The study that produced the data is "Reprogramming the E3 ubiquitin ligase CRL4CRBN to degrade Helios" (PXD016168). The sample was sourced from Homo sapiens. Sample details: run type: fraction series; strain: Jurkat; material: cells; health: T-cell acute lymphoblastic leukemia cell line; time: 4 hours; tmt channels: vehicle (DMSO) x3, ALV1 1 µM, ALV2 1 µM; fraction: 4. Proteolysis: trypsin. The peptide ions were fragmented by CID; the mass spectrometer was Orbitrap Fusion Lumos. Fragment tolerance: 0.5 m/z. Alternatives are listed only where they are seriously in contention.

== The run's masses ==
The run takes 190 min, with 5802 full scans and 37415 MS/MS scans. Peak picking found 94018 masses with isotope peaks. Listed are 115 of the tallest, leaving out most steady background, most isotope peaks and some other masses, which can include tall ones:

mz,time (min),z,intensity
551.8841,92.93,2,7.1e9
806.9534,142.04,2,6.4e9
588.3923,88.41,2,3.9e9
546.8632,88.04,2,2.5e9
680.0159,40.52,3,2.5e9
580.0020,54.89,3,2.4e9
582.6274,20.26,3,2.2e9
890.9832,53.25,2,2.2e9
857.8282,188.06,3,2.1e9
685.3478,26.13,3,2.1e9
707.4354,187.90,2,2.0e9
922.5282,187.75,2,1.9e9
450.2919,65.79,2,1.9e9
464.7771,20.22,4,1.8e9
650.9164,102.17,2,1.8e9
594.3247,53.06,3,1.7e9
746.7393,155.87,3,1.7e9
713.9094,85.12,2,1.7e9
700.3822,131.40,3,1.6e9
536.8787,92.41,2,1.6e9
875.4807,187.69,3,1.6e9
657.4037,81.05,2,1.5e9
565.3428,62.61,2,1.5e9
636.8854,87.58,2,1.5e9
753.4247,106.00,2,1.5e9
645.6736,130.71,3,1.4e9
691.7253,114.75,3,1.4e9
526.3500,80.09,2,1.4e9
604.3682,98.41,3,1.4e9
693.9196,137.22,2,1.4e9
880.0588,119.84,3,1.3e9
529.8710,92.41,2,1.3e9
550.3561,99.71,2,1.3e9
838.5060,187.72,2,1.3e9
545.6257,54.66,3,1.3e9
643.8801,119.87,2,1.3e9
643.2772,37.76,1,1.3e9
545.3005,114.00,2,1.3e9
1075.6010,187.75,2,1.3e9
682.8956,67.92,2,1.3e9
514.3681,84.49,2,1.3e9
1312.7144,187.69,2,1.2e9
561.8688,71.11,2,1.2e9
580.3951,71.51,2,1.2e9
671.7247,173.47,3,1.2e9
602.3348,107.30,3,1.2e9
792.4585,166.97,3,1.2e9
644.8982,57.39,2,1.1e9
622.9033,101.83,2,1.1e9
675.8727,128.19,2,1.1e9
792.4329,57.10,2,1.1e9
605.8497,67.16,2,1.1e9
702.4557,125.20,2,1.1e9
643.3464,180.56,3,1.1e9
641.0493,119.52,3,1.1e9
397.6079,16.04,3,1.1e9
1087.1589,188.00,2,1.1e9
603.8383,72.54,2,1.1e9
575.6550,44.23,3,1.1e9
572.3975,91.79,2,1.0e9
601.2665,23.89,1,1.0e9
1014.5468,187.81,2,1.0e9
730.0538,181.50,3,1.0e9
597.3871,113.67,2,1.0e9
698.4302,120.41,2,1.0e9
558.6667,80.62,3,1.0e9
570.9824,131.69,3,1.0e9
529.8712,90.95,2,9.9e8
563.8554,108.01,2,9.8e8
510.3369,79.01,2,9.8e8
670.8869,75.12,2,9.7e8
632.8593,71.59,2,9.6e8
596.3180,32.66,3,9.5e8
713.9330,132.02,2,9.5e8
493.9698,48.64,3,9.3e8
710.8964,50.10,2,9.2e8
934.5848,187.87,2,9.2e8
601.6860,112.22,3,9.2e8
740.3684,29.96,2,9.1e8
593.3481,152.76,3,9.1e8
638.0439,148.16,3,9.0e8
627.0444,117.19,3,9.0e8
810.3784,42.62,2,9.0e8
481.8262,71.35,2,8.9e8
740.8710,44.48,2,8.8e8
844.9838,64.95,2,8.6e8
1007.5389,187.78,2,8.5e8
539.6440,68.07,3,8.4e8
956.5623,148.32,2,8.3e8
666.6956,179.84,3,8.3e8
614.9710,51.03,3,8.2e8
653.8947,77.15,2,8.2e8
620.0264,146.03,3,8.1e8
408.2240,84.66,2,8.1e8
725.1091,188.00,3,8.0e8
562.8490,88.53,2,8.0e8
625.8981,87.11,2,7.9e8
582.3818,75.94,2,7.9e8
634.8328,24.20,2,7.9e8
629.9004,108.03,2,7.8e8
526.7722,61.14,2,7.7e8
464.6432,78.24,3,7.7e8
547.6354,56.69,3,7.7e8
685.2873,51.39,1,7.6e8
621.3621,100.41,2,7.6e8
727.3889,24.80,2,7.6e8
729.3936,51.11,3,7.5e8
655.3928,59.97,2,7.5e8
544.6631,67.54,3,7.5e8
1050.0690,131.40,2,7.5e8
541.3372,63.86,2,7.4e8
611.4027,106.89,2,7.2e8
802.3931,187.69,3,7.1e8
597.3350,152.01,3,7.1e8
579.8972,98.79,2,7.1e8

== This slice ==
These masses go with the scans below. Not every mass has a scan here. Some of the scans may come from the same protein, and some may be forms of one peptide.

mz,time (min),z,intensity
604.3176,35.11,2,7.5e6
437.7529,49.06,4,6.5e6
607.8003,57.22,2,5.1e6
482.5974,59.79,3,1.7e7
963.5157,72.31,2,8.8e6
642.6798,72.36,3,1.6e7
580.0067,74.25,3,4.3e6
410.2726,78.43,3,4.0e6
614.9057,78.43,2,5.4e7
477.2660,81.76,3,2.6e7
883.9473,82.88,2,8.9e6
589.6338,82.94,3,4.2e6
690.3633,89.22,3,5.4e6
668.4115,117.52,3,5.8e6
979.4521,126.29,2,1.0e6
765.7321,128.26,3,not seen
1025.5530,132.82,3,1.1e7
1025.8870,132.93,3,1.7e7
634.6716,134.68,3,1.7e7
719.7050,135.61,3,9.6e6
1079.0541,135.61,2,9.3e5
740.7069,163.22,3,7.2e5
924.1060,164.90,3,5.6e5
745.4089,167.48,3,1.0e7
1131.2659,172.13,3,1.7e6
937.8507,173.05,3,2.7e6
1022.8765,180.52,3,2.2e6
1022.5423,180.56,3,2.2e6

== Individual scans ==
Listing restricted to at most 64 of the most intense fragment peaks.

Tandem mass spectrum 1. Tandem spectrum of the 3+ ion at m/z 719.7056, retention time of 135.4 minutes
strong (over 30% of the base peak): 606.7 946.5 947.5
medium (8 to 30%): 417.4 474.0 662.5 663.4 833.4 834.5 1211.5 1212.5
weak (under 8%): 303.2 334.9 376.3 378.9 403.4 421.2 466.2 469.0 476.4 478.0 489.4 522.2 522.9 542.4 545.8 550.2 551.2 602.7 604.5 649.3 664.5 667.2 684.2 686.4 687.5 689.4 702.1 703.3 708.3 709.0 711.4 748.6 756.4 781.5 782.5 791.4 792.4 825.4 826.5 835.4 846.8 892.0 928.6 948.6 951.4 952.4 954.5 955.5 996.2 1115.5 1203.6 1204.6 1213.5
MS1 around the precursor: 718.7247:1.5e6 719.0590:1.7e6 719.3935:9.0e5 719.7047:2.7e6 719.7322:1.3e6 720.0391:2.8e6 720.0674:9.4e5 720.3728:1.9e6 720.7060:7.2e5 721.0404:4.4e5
Possible sequences: {"(tmt)-ALQSGFLPYC(cam)EPVYQR": "99%"}
Peak assignments:
303.2 y2
417.4 b6++
466.2 y3
474.0 b7++
606.7 y9++
662.5 y5
686.4 b5
791.4 y6
833.4 b6
834.5 b6 13C
946.5 b7
951.4 y7
1211.5 y9

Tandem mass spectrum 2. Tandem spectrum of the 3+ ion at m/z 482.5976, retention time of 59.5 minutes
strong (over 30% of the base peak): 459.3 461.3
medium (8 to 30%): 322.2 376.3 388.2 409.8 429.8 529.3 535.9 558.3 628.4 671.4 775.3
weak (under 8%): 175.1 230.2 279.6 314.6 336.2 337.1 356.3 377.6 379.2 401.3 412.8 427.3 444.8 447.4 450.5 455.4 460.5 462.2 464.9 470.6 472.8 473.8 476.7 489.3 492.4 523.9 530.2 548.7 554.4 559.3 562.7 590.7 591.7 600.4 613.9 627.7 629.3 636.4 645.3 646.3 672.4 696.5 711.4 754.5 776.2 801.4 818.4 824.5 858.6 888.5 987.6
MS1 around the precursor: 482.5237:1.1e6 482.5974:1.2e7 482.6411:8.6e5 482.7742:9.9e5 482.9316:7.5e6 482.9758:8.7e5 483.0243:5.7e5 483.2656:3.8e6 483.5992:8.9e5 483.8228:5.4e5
Possible sequences: {"(tmt)-PSDVM(ox)LVHFR": "99%"}
Peak assignments:
230.2 y3++
279.6 y4++
322.2 y2
336.2 y5++
388.2 b5++
409.8 y6++
444.8 b6++
459.3 y3
529.3 b3
530.2 b3 13C
558.3 y4
559.3 y4 13C
562.7 b8++
628.4 b4
629.3 b4 13C
636.4 b9++
671.4 y5
672.4 y5 13C
775.3 b5
776.2 b5 13C
818.4 y6
888.5 b6
987.6 b7

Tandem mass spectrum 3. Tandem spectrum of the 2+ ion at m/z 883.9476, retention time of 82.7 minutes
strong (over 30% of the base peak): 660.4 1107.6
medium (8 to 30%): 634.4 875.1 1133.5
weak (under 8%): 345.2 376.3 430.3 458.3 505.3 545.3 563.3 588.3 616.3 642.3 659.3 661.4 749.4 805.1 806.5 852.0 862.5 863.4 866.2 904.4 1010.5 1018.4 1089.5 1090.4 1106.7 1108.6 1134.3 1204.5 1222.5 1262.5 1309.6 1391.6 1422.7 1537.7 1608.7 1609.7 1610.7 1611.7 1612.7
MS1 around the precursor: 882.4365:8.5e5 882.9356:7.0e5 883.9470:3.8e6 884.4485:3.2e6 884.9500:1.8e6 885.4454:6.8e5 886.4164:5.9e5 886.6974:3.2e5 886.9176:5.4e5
Possible sequences: {"(tmt)-DLSDPFNDEEK(tmt)": "99%"}
Peak assignments:
345.2 b1
376.3 y1
430.3 a2
458.3 b2
505.3 y2
616.3 y3-H2O
634.4 y3
642.3 b4-H2O
660.4 b4
661.4 b4 13C
749.4 y4
863.4 y5
875.1 precursor-H2O++
904.4 b6
1010.5 y6
1018.4 b7
1089.5 y7-H2O
1107.6 y7
1108.6 y7 13C
1133.5 b8
1134.3 b8 13C
1204.5 y8-H2O
1222.5 y8
1262.5 b9
1309.6 y9
1391.6 b10
1422.7 y10

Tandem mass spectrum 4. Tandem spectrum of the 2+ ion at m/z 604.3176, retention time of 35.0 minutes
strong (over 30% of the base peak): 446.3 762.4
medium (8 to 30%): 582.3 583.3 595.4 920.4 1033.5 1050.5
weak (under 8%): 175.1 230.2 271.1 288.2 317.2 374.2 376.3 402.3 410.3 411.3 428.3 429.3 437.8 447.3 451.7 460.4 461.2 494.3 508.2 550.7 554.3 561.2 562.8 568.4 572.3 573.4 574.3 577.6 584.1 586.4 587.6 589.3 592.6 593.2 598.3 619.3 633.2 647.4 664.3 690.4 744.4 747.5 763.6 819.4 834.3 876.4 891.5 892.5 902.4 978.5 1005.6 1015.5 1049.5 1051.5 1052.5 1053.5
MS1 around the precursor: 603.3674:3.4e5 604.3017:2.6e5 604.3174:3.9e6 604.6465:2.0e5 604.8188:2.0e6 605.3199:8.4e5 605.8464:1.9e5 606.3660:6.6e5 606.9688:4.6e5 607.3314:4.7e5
Possible sequences: {"(tmt)-SGSWDGTLR": "99%"}
Peak assignments:
271.1 y2-NH3
317.2 b1
428.3 y4-H2O
446.3 y4
447.3 y4 13C
461.2 b3
595.4 precursor-H2O++
647.4 b4
762.4 b5
763.6 b5 13C
819.4 b6
891.5 y8
902.4 b7-H2O
920.4 b7
1033.5 b8

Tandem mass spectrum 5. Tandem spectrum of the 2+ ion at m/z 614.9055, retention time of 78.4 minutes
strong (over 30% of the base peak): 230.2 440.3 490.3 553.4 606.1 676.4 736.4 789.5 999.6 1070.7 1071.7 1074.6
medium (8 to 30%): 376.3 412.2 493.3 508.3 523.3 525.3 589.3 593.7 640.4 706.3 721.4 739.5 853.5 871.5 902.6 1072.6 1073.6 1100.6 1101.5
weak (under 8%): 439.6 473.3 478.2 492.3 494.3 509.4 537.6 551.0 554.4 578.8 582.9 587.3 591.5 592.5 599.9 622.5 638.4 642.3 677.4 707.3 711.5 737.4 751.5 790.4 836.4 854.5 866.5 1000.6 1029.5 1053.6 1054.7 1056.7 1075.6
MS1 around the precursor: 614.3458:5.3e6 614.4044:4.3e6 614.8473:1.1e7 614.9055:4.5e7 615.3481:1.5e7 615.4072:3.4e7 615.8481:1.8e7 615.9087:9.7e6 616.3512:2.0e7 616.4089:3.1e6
Possible sequences: {"(tmt)-PLLSVNK(tmt)": "99%"}
Peak assignments:
376.3 y1
412.2 a2
440.3 b2
473.3 y2-NH3
490.3 y2
525.3 a3
553.4 b3
554.4 b3 13C
589.3 y3
606.1 precursor-H2O++
622.5 b4-H2O
640.4 b4
676.4 y4
677.4 y4 13C
711.5 a5
721.4 b5-H2O
739.5 b5
789.5 y5
790.4 y5 13C
836.4 b6-NH3
853.5 b6
854.5 b6 13C
902.6 y6

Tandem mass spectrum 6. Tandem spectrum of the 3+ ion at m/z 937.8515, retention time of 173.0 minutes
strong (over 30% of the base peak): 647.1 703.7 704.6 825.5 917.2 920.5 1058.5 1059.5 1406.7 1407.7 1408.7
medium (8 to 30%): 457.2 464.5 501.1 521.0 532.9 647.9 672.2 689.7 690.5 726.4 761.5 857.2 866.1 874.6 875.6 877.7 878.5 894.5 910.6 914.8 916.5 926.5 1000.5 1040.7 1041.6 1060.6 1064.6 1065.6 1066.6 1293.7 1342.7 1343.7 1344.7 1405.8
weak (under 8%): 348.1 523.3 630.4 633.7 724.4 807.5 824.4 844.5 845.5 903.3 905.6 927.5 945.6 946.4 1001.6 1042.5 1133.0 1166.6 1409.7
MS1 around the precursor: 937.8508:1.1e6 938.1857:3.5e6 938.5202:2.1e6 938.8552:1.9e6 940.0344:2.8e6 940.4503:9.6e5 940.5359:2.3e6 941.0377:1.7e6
Possible sequences: {"(tmt)-GDEVTITLPHIPGSTPPM(ox)TVFK(tmt)": "90%"}
Peak assignments:
523.3 y2
532.9 y7++
630.4 b4
647.1 b10++
703.7 b11++ or y11++
761.5 y19+++
824.4 b14++
844.5 b6
874.6 b15++
877.7 y14++
945.6 b7
1058.5 b8
1064.6 y7
1405.8 b11
1406.7 y11

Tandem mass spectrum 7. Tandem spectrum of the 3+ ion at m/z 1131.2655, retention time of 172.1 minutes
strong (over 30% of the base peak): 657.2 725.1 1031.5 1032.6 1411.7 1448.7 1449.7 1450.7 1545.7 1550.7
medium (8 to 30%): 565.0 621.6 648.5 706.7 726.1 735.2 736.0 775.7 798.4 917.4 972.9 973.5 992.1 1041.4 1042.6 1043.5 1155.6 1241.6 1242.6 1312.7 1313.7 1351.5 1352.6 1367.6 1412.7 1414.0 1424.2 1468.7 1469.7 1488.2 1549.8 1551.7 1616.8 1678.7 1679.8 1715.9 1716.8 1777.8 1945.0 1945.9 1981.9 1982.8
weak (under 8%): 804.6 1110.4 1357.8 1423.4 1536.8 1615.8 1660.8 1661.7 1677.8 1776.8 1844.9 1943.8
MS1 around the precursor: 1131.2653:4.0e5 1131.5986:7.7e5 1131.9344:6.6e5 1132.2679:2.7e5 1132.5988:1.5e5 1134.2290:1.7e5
Possible sequences: {"(tmt)-GAGNTSSLNPLAVGFVQTPPVISSAHIQDER": "99%"}
Peak assignments:
725.1 y13++
917.4 b8
972.9 b18++
1031.5 b9
1155.6 y10
1241.6 b11
1312.7 b12
1313.7 b12 13C
1357.8 b26-H2O++
1411.7 b13
1412.7 b13 13C
1448.7 y13
1468.7 b14
1469.7 b14 13C
1549.8 y14
1615.8 b15
1616.8 b15 13C
1660.8 y15-NH3
1661.7 y15-NH3 13C
1677.8 y15
1776.8 y16

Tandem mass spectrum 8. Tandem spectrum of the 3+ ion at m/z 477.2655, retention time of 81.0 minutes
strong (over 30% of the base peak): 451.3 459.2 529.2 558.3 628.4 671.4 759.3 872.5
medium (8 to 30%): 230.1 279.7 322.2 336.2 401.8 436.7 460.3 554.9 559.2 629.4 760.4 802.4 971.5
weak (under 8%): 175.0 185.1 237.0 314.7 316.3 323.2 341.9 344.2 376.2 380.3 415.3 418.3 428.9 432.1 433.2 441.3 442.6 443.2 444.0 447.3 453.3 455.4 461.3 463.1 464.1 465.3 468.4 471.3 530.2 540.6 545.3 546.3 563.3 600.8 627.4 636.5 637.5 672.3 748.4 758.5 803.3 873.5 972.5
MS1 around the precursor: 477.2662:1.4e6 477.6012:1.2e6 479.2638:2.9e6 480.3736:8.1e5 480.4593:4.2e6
Against scan 2, this peptide measures about 16.00 Da lighter. The peaks in common include that scan's b3, y2, y3, y3++, y4, y4++, y5 and y5++. Moved by the same mass, divided by the ion's charge: scan 2's b5 to 759.3, b5++ to 380.3, b6 to 872.5, b6++ to 436.7, b7 to 971.5.
Possible sequences: {"(tmt)-PSDVMLVHFR": "99%"}
Peak assignments:
175.0 y1
230.1 y3++
279.7 y4++
322.2 y2
336.2 y5++
380.3 b5++
401.8 y6++
436.7 b6++
441.3 y3-H2O
451.3 y7++
459.2 y3
460.3 y3 13C
529.2 b3
530.2 b3 13C
554.9 b8++
558.3 y4
559.2 y4 13C
628.4 b4 or b9++
671.4 y5
672.3 y5 13C
759.3 b5
760.4 b5 13C
802.4 y6
803.3 y6 13C
872.5 b6
873.5 b6 13C
971.5 b7
972.5 b7 13C

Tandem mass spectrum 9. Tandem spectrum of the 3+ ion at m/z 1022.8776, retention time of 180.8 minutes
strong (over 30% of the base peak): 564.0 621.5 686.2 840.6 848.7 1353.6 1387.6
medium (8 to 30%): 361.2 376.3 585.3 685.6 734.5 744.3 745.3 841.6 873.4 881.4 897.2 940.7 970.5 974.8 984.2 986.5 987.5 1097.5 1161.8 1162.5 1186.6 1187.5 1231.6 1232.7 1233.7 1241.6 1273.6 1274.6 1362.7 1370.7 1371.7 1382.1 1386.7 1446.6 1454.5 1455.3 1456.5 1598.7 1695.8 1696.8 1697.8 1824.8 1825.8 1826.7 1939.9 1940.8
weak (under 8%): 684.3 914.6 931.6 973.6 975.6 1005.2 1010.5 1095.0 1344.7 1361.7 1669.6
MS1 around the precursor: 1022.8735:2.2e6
Possible sequences: {"(tmt)-MPVK(tmt)PDDEPPDLSSIIEPITEER isolated at M+1": "99%"}
Peak assignments:
361.2 b1
564.0 b6++
621.5 b7++
686.2 b8++
734.5 b9++
744.3 y6
745.3 y6 13C
840.6 b11++
848.7 y15++
873.4 y7
897.2 b12++
914.6 b4
931.6 b13-H2O++
940.7 b13++
970.5 y17++
984.2 b14++
986.5 y8
1097.5 b16++
1161.8 b17++
1186.6 y10
1241.6 b7
1273.6 y11
1274.6 y11 13C
1353.6 y22++ or b8-NH3
1370.7 b8
1371.7 b8 13C
1382.1 b21++
1386.7 y12
1446.6 b22++
1598.7 y14
1695.8 y15
1824.8 y16
1939.9 y17
1940.8 y17 13C

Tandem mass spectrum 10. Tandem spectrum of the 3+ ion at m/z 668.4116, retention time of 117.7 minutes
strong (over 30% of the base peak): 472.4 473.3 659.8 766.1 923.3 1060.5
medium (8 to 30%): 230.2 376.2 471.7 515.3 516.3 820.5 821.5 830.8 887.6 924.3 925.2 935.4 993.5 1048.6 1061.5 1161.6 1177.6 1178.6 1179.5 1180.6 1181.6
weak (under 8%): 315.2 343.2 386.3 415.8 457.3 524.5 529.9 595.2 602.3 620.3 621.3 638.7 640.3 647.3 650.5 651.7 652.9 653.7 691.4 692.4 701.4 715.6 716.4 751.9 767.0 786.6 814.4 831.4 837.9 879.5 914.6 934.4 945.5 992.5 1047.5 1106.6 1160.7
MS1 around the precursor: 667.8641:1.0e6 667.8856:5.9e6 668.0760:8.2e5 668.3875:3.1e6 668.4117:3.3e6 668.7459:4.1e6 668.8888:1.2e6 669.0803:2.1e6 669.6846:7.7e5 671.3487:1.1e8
Possible sequences: {"(tmt)-IETQIMDIK(tmt)PK(tmt)": "99%"}
Peak assignments:
343.2 b1
376.2 y1
415.8 y3++
472.4 b2
529.9 y5++
701.4 b4
766.1 b9++
830.8 y3
945.5 b6
1060.5 b7
1061.5 b7 13C

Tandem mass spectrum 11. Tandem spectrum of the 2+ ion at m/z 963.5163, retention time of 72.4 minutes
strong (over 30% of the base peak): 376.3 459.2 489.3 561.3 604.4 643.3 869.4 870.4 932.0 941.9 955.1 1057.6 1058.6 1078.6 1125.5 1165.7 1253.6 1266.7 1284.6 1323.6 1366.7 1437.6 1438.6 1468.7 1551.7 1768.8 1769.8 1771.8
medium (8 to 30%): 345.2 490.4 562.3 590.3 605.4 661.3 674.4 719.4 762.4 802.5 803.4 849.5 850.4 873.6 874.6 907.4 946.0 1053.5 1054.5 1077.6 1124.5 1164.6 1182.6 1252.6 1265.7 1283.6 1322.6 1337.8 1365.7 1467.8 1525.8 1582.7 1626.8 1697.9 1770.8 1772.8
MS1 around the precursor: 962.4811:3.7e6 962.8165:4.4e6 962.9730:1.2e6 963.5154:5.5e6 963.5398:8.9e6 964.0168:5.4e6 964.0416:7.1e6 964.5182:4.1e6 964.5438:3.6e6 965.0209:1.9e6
Possible sequences: {"(tmt)-DNPSPEPQLDDIK(tmt)": "99%"}
Peak assignments:
345.2 b1
376.3 y1
459.2 b2
489.3 y2
490.4 y2 13C
604.4 y3
643.3 b4
719.4 y4
869.4 b6
1057.6 y7
1265.7 y9-H2O
1283.6 y9
1322.6 b10
1437.6 b11
1467.8 y11

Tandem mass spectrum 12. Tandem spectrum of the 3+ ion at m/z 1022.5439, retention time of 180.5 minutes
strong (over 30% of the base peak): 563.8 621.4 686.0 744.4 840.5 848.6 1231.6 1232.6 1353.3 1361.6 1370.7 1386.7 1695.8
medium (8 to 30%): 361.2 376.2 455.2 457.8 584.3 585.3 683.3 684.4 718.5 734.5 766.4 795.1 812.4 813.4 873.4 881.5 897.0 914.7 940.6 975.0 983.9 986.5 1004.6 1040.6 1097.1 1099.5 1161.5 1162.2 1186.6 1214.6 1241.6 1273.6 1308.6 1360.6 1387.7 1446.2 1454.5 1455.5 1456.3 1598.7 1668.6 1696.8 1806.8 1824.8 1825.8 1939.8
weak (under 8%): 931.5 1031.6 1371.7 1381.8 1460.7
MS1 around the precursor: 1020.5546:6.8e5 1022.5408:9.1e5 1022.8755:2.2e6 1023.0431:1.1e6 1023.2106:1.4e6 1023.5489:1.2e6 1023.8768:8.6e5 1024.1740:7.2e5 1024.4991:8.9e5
Possible sequences: {"(tmt)-MPVK(tmt)PDDEPPDLSSIIEPITEER": "99%"}
Peak assignments:
361.2 b1
457.8 b4++
563.8 b6++
621.4 b7++
686.0 b8++
734.5 b9++
744.4 y6
840.5 b11++
848.6 y15++
873.4 y7
897.0 b12++
914.7 b4
931.5 b13-H2O++
940.6 b13++
975.0 b14-H2O++
983.9 b14++
986.5 y8
1031.6 b15-H2O++
1040.6 b15++
1097.1 b16++
1099.5 y9
1161.5 b17++
1186.6 y10
1241.6 b7
1273.6 y11
1308.6 b20-NH3++ or b20-H2O++
1353.3 y22++
1370.7 b8
1371.7 b8 13C
1381.8 b21++
1386.7 y12
1387.7 y12 13C
1446.2 b22++
1598.7 y14
1695.8 y15
1696.8 y15 13C
1824.8 y16
1825.8 y16 13C
1939.8 y17

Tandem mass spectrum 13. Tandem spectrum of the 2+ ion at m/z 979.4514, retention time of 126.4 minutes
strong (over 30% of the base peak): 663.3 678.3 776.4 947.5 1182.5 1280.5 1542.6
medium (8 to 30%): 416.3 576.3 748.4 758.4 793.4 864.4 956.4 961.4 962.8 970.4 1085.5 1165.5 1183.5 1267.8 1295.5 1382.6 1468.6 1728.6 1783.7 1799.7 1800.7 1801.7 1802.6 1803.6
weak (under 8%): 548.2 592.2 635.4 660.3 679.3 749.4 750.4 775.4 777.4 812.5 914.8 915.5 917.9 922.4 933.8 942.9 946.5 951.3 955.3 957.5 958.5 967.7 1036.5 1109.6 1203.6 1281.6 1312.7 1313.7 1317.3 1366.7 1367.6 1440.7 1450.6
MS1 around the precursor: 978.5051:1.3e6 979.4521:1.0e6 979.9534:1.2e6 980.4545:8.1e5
Possible sequences: {"(tmt)-WC(cam)SLPYEDSTWER": "99%"}
Peak assignments:
416.3 b1
548.2 a2
576.3 b2
635.4 a3
660.3 y5-H2O
663.3 b3
678.3 y5
679.3 y5 13C
748.4 a4
758.4 b4-H2O
775.4 y6-H2O
776.4 b4
777.4 b4 13C
793.4 y6
922.4 y7
970.4 precursor-H2O++
1036.5 b6
1085.5 y8
1165.5 b7 or y9-NH3
1182.5 y9
1183.5 y9 13C
1280.5 b8
1281.6 b8 13C
1295.5 y10
1367.6 b9
1382.6 y11
1440.7 a10
1450.6 b10-H2O
1468.6 b10
1542.6 y12
1783.7 b12

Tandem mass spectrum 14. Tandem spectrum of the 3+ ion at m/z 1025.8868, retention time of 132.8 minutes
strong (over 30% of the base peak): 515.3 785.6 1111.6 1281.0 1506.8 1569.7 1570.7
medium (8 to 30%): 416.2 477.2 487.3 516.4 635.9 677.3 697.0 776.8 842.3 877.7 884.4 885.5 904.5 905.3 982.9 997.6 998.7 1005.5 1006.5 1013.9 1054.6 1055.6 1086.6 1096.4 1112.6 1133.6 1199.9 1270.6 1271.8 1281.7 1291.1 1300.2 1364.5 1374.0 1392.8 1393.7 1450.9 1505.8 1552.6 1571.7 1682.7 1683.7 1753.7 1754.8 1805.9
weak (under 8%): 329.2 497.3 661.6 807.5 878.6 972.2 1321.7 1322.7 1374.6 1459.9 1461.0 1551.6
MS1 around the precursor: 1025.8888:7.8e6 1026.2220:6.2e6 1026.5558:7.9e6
Possible sequences: {"(tmt)-VSVPSGQIGGPIALPSDHQTGGLSIGASSR isolated at M+1": "75%", "(tmt)-VSVPSGQ(deam)IGGPIALPSDHQTGGLSIGASSR": "20%"}
A deamidated peptide is hard to tell from a heavier isotope of the unmodified one.
Peak assignments (first sequence):
329.2 b1
416.2 b2
477.2 y5
487.3 a3
497.3 b3-H2O
515.3 b3
516.4 b3 13C
635.9 y13++
661.6 b12++
677.3 y7
697.0 b13++
785.6 y16++
842.3 y17++
877.7 y18++
884.4 b7
885.5 b7 13C
904.5 y10
905.3 y10 13C
982.9 y20++
997.6 b8
1005.5 y11
1006.5 y11 13C
1054.6 b9
1055.6 b9 13C
1096.4 y23++
1111.6 b10
1112.6 b10 13C
1133.6 y12
1199.9 b23++
1270.6 y13
1271.8 y27-H2O++
1281.0 y27++
1300.2 b25++
1321.7 b12
1322.7 b12 13C
1374.0 y29++
1374.6 b13-H2O
1392.8 b13
1393.7 b13 13C
1450.9 b29++
1505.8 b14
1551.6 y16-H2O
1569.7 y16
1682.7 y17
1753.7 y18
1754.8 y18 13C

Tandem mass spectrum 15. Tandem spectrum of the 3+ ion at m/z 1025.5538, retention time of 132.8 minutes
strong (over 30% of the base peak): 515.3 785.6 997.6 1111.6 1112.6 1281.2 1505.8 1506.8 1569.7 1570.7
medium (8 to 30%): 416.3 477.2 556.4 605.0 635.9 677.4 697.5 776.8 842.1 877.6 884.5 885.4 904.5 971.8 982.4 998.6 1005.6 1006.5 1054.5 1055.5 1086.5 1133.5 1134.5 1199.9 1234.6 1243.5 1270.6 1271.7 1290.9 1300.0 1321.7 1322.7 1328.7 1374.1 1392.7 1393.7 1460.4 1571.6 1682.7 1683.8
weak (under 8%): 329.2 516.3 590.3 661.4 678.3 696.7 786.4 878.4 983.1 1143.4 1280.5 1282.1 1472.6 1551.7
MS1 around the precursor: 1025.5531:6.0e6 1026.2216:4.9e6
Possible sequences: {"(tmt)-VSVPSGQIGGPIALPSDHQTGGLSIGASSR": "99%"}
Peak assignments:
329.2 b1
416.3 b2
477.2 y5
515.3 b3
516.3 b3 13C
556.4 b10++
590.3 y6
605.0 b11++
635.9 y13++
661.4 b12++
677.4 y7
678.3 y7 13C
776.8 y16-NH3++ or y16-H2O++
785.6 y16++
842.1 y17++
877.6 y18++
884.5 b7
885.4 b7 13C
904.5 y10
971.8 b18++
982.4 y20++
997.6 b8
998.6 b8 13C
1005.6 y11
1006.5 y11 13C
1054.5 b9
1055.5 b9 13C
1086.5 b20++
1111.6 b10
1112.6 b10 13C
1133.5 y12
1134.5 y12 13C
1143.4 b22++
1199.9 b23++
1234.6 b24-NH3++ or b24-H2O++
1243.5 b24++
1270.6 y13
1271.7 y27-H2O++
1280.5 y27++
1300.0 b25++
1328.7 b26++
1374.1 y29++
1392.7 b13
1393.7 b13 13C
1472.6 y15
1505.8 b14
1551.7 y16-H2O
1569.7 y16
1570.7 y16 13C
1682.7 y17

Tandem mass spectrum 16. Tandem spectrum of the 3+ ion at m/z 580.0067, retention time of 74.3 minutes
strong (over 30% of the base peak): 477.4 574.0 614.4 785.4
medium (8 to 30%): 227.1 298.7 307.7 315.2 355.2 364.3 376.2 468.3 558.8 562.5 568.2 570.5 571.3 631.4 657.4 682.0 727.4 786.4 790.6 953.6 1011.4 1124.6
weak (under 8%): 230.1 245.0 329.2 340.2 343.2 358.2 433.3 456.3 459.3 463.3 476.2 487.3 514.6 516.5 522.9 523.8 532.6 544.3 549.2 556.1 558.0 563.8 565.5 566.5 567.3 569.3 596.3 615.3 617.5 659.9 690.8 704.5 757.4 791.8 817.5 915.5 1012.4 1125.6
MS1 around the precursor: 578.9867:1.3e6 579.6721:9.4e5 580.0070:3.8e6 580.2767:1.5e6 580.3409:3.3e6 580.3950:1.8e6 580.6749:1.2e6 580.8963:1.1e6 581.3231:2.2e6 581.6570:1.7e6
Possible sequences: {"(tmt)-QWLQPELHTK(tmt)": "99%"}
Peak assignments:
307.7 y3++
358.2 b1
364.3 y4++
376.2 y1
459.3 y2-H2O
468.3 y6-H2O++
477.4 y2 or y6++
544.3 b2
574.0 precursor-H2O+++
596.3 y3-H2O
614.4 y3
615.3 y3 13C
631.4 b8++
657.4 b3
682.0 b9++ or y9-H2O++
690.8 y9++
727.4 y4
757.4 a4
785.4 b4
786.4 b4 13C
953.6 y6
1011.4 b6
1012.4 b6 13C
1124.6 b7
1125.6 b7 13C

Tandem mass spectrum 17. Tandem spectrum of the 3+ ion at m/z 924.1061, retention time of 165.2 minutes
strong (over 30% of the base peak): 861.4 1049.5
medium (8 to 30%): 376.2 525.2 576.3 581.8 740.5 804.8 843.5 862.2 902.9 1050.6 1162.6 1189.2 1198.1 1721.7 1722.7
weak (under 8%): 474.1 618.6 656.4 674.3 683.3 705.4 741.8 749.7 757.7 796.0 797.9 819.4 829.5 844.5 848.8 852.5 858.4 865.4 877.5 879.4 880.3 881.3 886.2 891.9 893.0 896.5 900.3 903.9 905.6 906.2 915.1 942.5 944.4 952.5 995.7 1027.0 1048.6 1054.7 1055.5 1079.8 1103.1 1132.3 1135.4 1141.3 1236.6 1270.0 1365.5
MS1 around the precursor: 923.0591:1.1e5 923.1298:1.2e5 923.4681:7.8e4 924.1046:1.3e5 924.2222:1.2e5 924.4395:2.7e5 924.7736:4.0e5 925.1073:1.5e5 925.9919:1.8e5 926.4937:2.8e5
Possible sequences: no reliable match

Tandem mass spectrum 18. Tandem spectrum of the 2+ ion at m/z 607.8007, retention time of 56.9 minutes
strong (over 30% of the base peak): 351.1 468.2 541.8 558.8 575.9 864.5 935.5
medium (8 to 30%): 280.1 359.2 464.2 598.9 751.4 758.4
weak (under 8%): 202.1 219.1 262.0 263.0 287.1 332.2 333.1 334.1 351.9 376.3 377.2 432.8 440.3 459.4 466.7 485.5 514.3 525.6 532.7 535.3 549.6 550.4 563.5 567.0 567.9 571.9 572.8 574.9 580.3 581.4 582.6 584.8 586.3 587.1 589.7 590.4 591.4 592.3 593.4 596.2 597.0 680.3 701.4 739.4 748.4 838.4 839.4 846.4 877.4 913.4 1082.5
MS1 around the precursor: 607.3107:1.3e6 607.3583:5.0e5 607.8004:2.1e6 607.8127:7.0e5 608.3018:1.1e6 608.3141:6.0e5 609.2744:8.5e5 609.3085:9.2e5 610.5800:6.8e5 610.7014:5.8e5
Possible sequences: {"(tmt)-FTDSAIAM(ox)N": "99%"}
Peak assignments:
262.0 y2-H2O
280.1 y2
333.1 y3-H2O
351.1 y3
377.2 b1
464.2 y4
593.4 b3
598.9 precursor-H2O++
680.3 b4
751.4 b5
838.4 y8
864.5 b6
935.5 b7
1082.5 b8

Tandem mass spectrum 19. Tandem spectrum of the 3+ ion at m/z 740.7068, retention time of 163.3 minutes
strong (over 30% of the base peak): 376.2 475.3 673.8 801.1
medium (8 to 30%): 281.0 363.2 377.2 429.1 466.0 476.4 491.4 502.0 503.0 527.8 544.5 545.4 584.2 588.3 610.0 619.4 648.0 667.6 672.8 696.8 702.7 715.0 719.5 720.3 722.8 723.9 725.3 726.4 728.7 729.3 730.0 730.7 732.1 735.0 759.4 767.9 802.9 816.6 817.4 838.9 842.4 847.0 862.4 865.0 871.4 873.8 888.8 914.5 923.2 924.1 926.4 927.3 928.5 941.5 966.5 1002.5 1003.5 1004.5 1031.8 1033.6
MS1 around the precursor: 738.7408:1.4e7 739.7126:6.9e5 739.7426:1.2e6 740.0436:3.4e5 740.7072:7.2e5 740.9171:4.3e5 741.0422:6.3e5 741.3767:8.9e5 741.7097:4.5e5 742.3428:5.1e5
Possible sequences: {"(tmt)-SN(deam)ILTLMYQC(cam)M(ox)QDK(tmt)": "55%", "something unlisted": "45%"}
Peak assignments:
376.2 y1
377.2 y1 13C
491.4 y2
545.4 b3
584.2 b8++
619.4 y3
648.0 b9++
735.0 precursor-H2O+++
759.4 b5
801.1 b11++
923.2 b13++
926.4 y5

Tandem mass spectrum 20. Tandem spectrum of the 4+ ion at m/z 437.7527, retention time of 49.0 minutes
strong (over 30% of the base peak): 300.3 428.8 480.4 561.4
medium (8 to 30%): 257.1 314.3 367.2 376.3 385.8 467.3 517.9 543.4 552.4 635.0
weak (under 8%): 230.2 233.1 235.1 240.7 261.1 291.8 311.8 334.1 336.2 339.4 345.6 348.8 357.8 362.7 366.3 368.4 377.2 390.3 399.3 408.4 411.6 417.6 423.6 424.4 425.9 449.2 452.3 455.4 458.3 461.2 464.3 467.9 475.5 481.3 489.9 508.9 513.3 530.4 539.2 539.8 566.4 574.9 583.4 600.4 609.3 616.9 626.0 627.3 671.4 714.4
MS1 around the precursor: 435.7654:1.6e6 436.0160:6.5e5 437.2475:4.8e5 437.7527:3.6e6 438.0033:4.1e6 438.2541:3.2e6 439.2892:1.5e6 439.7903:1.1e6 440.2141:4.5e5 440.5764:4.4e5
Possible sequences: {"(tmt)-HLFSTYVASHK(tmt)": "99%"}
Peak assignments:
257.1 y2++
314.3 b3++
367.2 b1
368.4 b1 13C
376.3 y1
377.2 y1 13C
385.8 y5++
452.3 a2
467.3 y6++
480.4 b2
481.3 b2 13C
489.9 b6++
513.3 y2
517.9 y7++
552.4 y8-H2O++
561.4 y8++
574.9 b8++
600.4 y3
627.3 b3
635.0 y9++
671.4 y4

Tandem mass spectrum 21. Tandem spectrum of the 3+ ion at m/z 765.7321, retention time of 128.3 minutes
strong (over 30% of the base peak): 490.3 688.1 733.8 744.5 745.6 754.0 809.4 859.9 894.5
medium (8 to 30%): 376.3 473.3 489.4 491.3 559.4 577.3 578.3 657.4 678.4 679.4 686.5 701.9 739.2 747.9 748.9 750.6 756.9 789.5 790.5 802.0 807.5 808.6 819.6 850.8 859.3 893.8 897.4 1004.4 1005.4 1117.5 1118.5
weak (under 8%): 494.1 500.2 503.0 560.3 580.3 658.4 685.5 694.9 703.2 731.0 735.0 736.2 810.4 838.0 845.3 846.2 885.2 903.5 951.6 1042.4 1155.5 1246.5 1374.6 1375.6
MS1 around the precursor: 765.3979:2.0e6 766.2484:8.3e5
Possible sequences: {"(tmt)-ENESDSLIQELETSNK(tmt) isolated at M+1": "98%"}
Peak assignments:
376.3 y1
473.3 b2
490.3 y2
491.3 y2 13C
559.4 b8++ or y3-H2O
577.3 y3
578.3 y3 13C
580.3 y8-H2O++
678.4 y4
688.1 b10++
744.5 b11++
789.5 y5-H2O
807.5 y5
838.0 y13-H2O++
859.9 b13++
1004.4 b7
1005.4 b7 13C
1117.5 b8
1374.6 b10

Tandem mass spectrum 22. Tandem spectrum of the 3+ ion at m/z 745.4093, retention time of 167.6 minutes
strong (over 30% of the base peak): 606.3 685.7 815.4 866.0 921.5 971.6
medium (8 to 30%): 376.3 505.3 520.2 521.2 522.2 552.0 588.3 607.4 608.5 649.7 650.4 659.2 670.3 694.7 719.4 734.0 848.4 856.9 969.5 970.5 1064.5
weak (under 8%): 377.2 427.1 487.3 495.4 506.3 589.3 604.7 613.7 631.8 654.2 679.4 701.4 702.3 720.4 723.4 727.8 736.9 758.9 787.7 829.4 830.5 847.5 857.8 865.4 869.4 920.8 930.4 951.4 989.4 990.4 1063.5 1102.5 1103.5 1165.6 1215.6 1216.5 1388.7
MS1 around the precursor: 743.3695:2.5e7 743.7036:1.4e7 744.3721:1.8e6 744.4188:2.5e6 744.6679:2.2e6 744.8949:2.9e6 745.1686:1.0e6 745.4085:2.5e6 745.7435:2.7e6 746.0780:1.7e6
Possible sequences: {"(tmt)-QQNEMEILTAQLTEK(tmt)": "99%"}
Peak assignments:
376.3 y1
377.2 y1 13C
487.3 y2-H2O
505.3 y2
506.3 y2 13C
552.0 b7++
588.3 y3-H2O
606.3 y3
607.4 y3 13C
608.5 b8++
649.7 b9-H2O++
659.2 b9++
685.7 b10-H2O++
694.7 b10++
719.4 y4
720.4 y4 13C
815.4 b12++
829.4 y5-H2O
830.5 y5-NH3
847.5 y5
856.9 b13-H2O++ or b13-NH3++
865.4 b13++
971.6 b6-H2O
989.4 b6
990.4 b6 13C
1102.5 b7
1215.6 b8

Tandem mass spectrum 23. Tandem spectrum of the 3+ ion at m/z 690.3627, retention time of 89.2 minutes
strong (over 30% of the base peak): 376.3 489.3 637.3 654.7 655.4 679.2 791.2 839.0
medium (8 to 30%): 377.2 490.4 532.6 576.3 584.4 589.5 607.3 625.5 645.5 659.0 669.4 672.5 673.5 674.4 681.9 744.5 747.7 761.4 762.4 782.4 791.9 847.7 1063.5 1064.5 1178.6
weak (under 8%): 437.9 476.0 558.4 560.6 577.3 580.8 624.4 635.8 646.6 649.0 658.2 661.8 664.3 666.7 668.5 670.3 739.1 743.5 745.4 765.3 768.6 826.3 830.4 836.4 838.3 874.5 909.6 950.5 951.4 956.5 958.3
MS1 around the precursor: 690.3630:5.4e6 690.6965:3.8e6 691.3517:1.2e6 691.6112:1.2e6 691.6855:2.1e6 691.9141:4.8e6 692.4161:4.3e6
Possible sequences: {"(tmt)-DYEQANLNMANSIK(tmt)": "99%"}
Peak assignments:
376.3 y1
377.2 y1 13C
489.3 y2
490.4 y2 13C
532.6 b7++
558.4 y3-H2O
576.3 y3
577.3 y3 13C
589.5 b8++
637.3 b3
654.7 b9++
673.5 y4-NH3
744.5 y5-NH3
745.4 y5-NH3 13C
747.7 b11++
761.4 y5
762.4 y5 13C
765.3 b4
791.2 b12++
836.4 b5
847.7 b13++
874.5 y6-H2O
950.5 b6
1063.5 b7

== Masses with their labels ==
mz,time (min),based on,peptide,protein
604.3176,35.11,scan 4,(tmt)-SGSWDGTLR,RACK1
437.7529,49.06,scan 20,(tmt)-HLFSTYVASHK(tmt),ACBD3
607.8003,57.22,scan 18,(tmt)-FTDSAIAM(ox)N,ATXN2L
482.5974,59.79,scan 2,(tmt)-PSDVM(ox)LVHFR,ATXN2L
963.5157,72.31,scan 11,(tmt)-DNPSPEPQLDDIK(tmt),EAF1
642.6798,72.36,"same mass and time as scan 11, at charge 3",(tmt)-DNPSPEPQLDDIK(tmt),EAF1
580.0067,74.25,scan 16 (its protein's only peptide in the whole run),(tmt)-QWLQPELHTK(tmt),ZNF174 (rests on one peptide)
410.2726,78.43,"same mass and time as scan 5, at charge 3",(tmt)-PLLSVNK(tmt),ATXN2L
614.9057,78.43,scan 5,(tmt)-PLLSVNK(tmt),ATXN2L
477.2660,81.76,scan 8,(tmt)-PSDVMLVHFR,ATXN2L
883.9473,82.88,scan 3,(tmt)-DLSDPFNDEEK(tmt),UBN1
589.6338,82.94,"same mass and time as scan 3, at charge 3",(tmt)-DLSDPFNDEEK(tmt),UBN1
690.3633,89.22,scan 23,(tmt)-DYEQANLNMANSIK(tmt),KIF20B
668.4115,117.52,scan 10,(tmt)-IETQIMDIK(tmt)PK(tmt),KIF20B
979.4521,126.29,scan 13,(tmt)-WC(cam)SLPYEDSTWER,CHD7
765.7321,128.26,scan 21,(tmt)-ENESDSLIQELETSNK(tmt) isolated at M+1,KIF20B
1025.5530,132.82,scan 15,(tmt)-VSVPSGQIGGPIALPSDHQTGGLSIGASSR,UBN1
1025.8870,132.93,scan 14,(tmt)-VSVPSGQIGGPIALPSDHQTGGLSIGASSR isolated at M+1 (uncertain),UBN1
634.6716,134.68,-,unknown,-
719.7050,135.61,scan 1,(tmt)-ALQSGFLPYC(cam)EPVYQR,TNPO1 (or a close relative)
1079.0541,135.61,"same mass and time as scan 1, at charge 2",(tmt)-ALQSGFLPYC(cam)EPVYQR,TNPO1 (or a close relative)
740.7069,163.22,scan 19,(tmt)-SN(deam)ILTLMYQC(cam)M(ox)QDK(tmt) (uncertain),"TNPO1, if the peptide is right"
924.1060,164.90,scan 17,unknown,-
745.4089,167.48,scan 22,(tmt)-QQNEMEILTAQLTEK(tmt),KIF20B
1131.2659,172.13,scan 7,(tmt)-GAGNTSSLNPLAVGFVQTPPVISSAHIQDER,CHD7
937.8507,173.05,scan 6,(tmt)-GDEVTITLPHIPGSTPPM(ox)TVFK(tmt),EAF1
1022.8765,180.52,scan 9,(tmt)-MPVK(tmt)PDDEPPDLSSIIEPITEER isolated at M+1,CHD7
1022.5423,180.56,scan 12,(tmt)-MPVK(tmt)PDDEPPDLSSIIEPITEER,CHD7

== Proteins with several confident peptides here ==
- Scans 2, 5, 8 and 18: 3 peptides of Ataxin-2-like protein (ATXN2L, Q8WWM7). These scans cover residues 187-196, 208-216 and 671-677 of its 1075 residues.
- Scans 3, 14 and 15: 2 peptides of Ubinuclein-1 (UBN1, Q9NPG3). These scans cover residues 86-96 and 610-639 of its 1134 residues.
- Scans 6 and 11: 2 peptides of ELL-associated factor 1 (EAF1, Q96JC9). These scans cover residues 55-76 and 162-174 of its 268 residues.
- Scans 7, 9, 12 and 13: 3 peptides of Chromodomain-helicase-DNA-binding protein 7 (CHD7, Q9P2D1). These scans cover residues 908-920, 2028-2050 and 2136-2166 of its 2997 residues.
- Scans 10, 21, 22 and 23: 4 peptides of Kinesin-like protein KIF20B (KIF20B, Q96Q89). These scans cover residues 255-268, 742-757, 1497-1511 and 1560-1570 of its 1820 residues.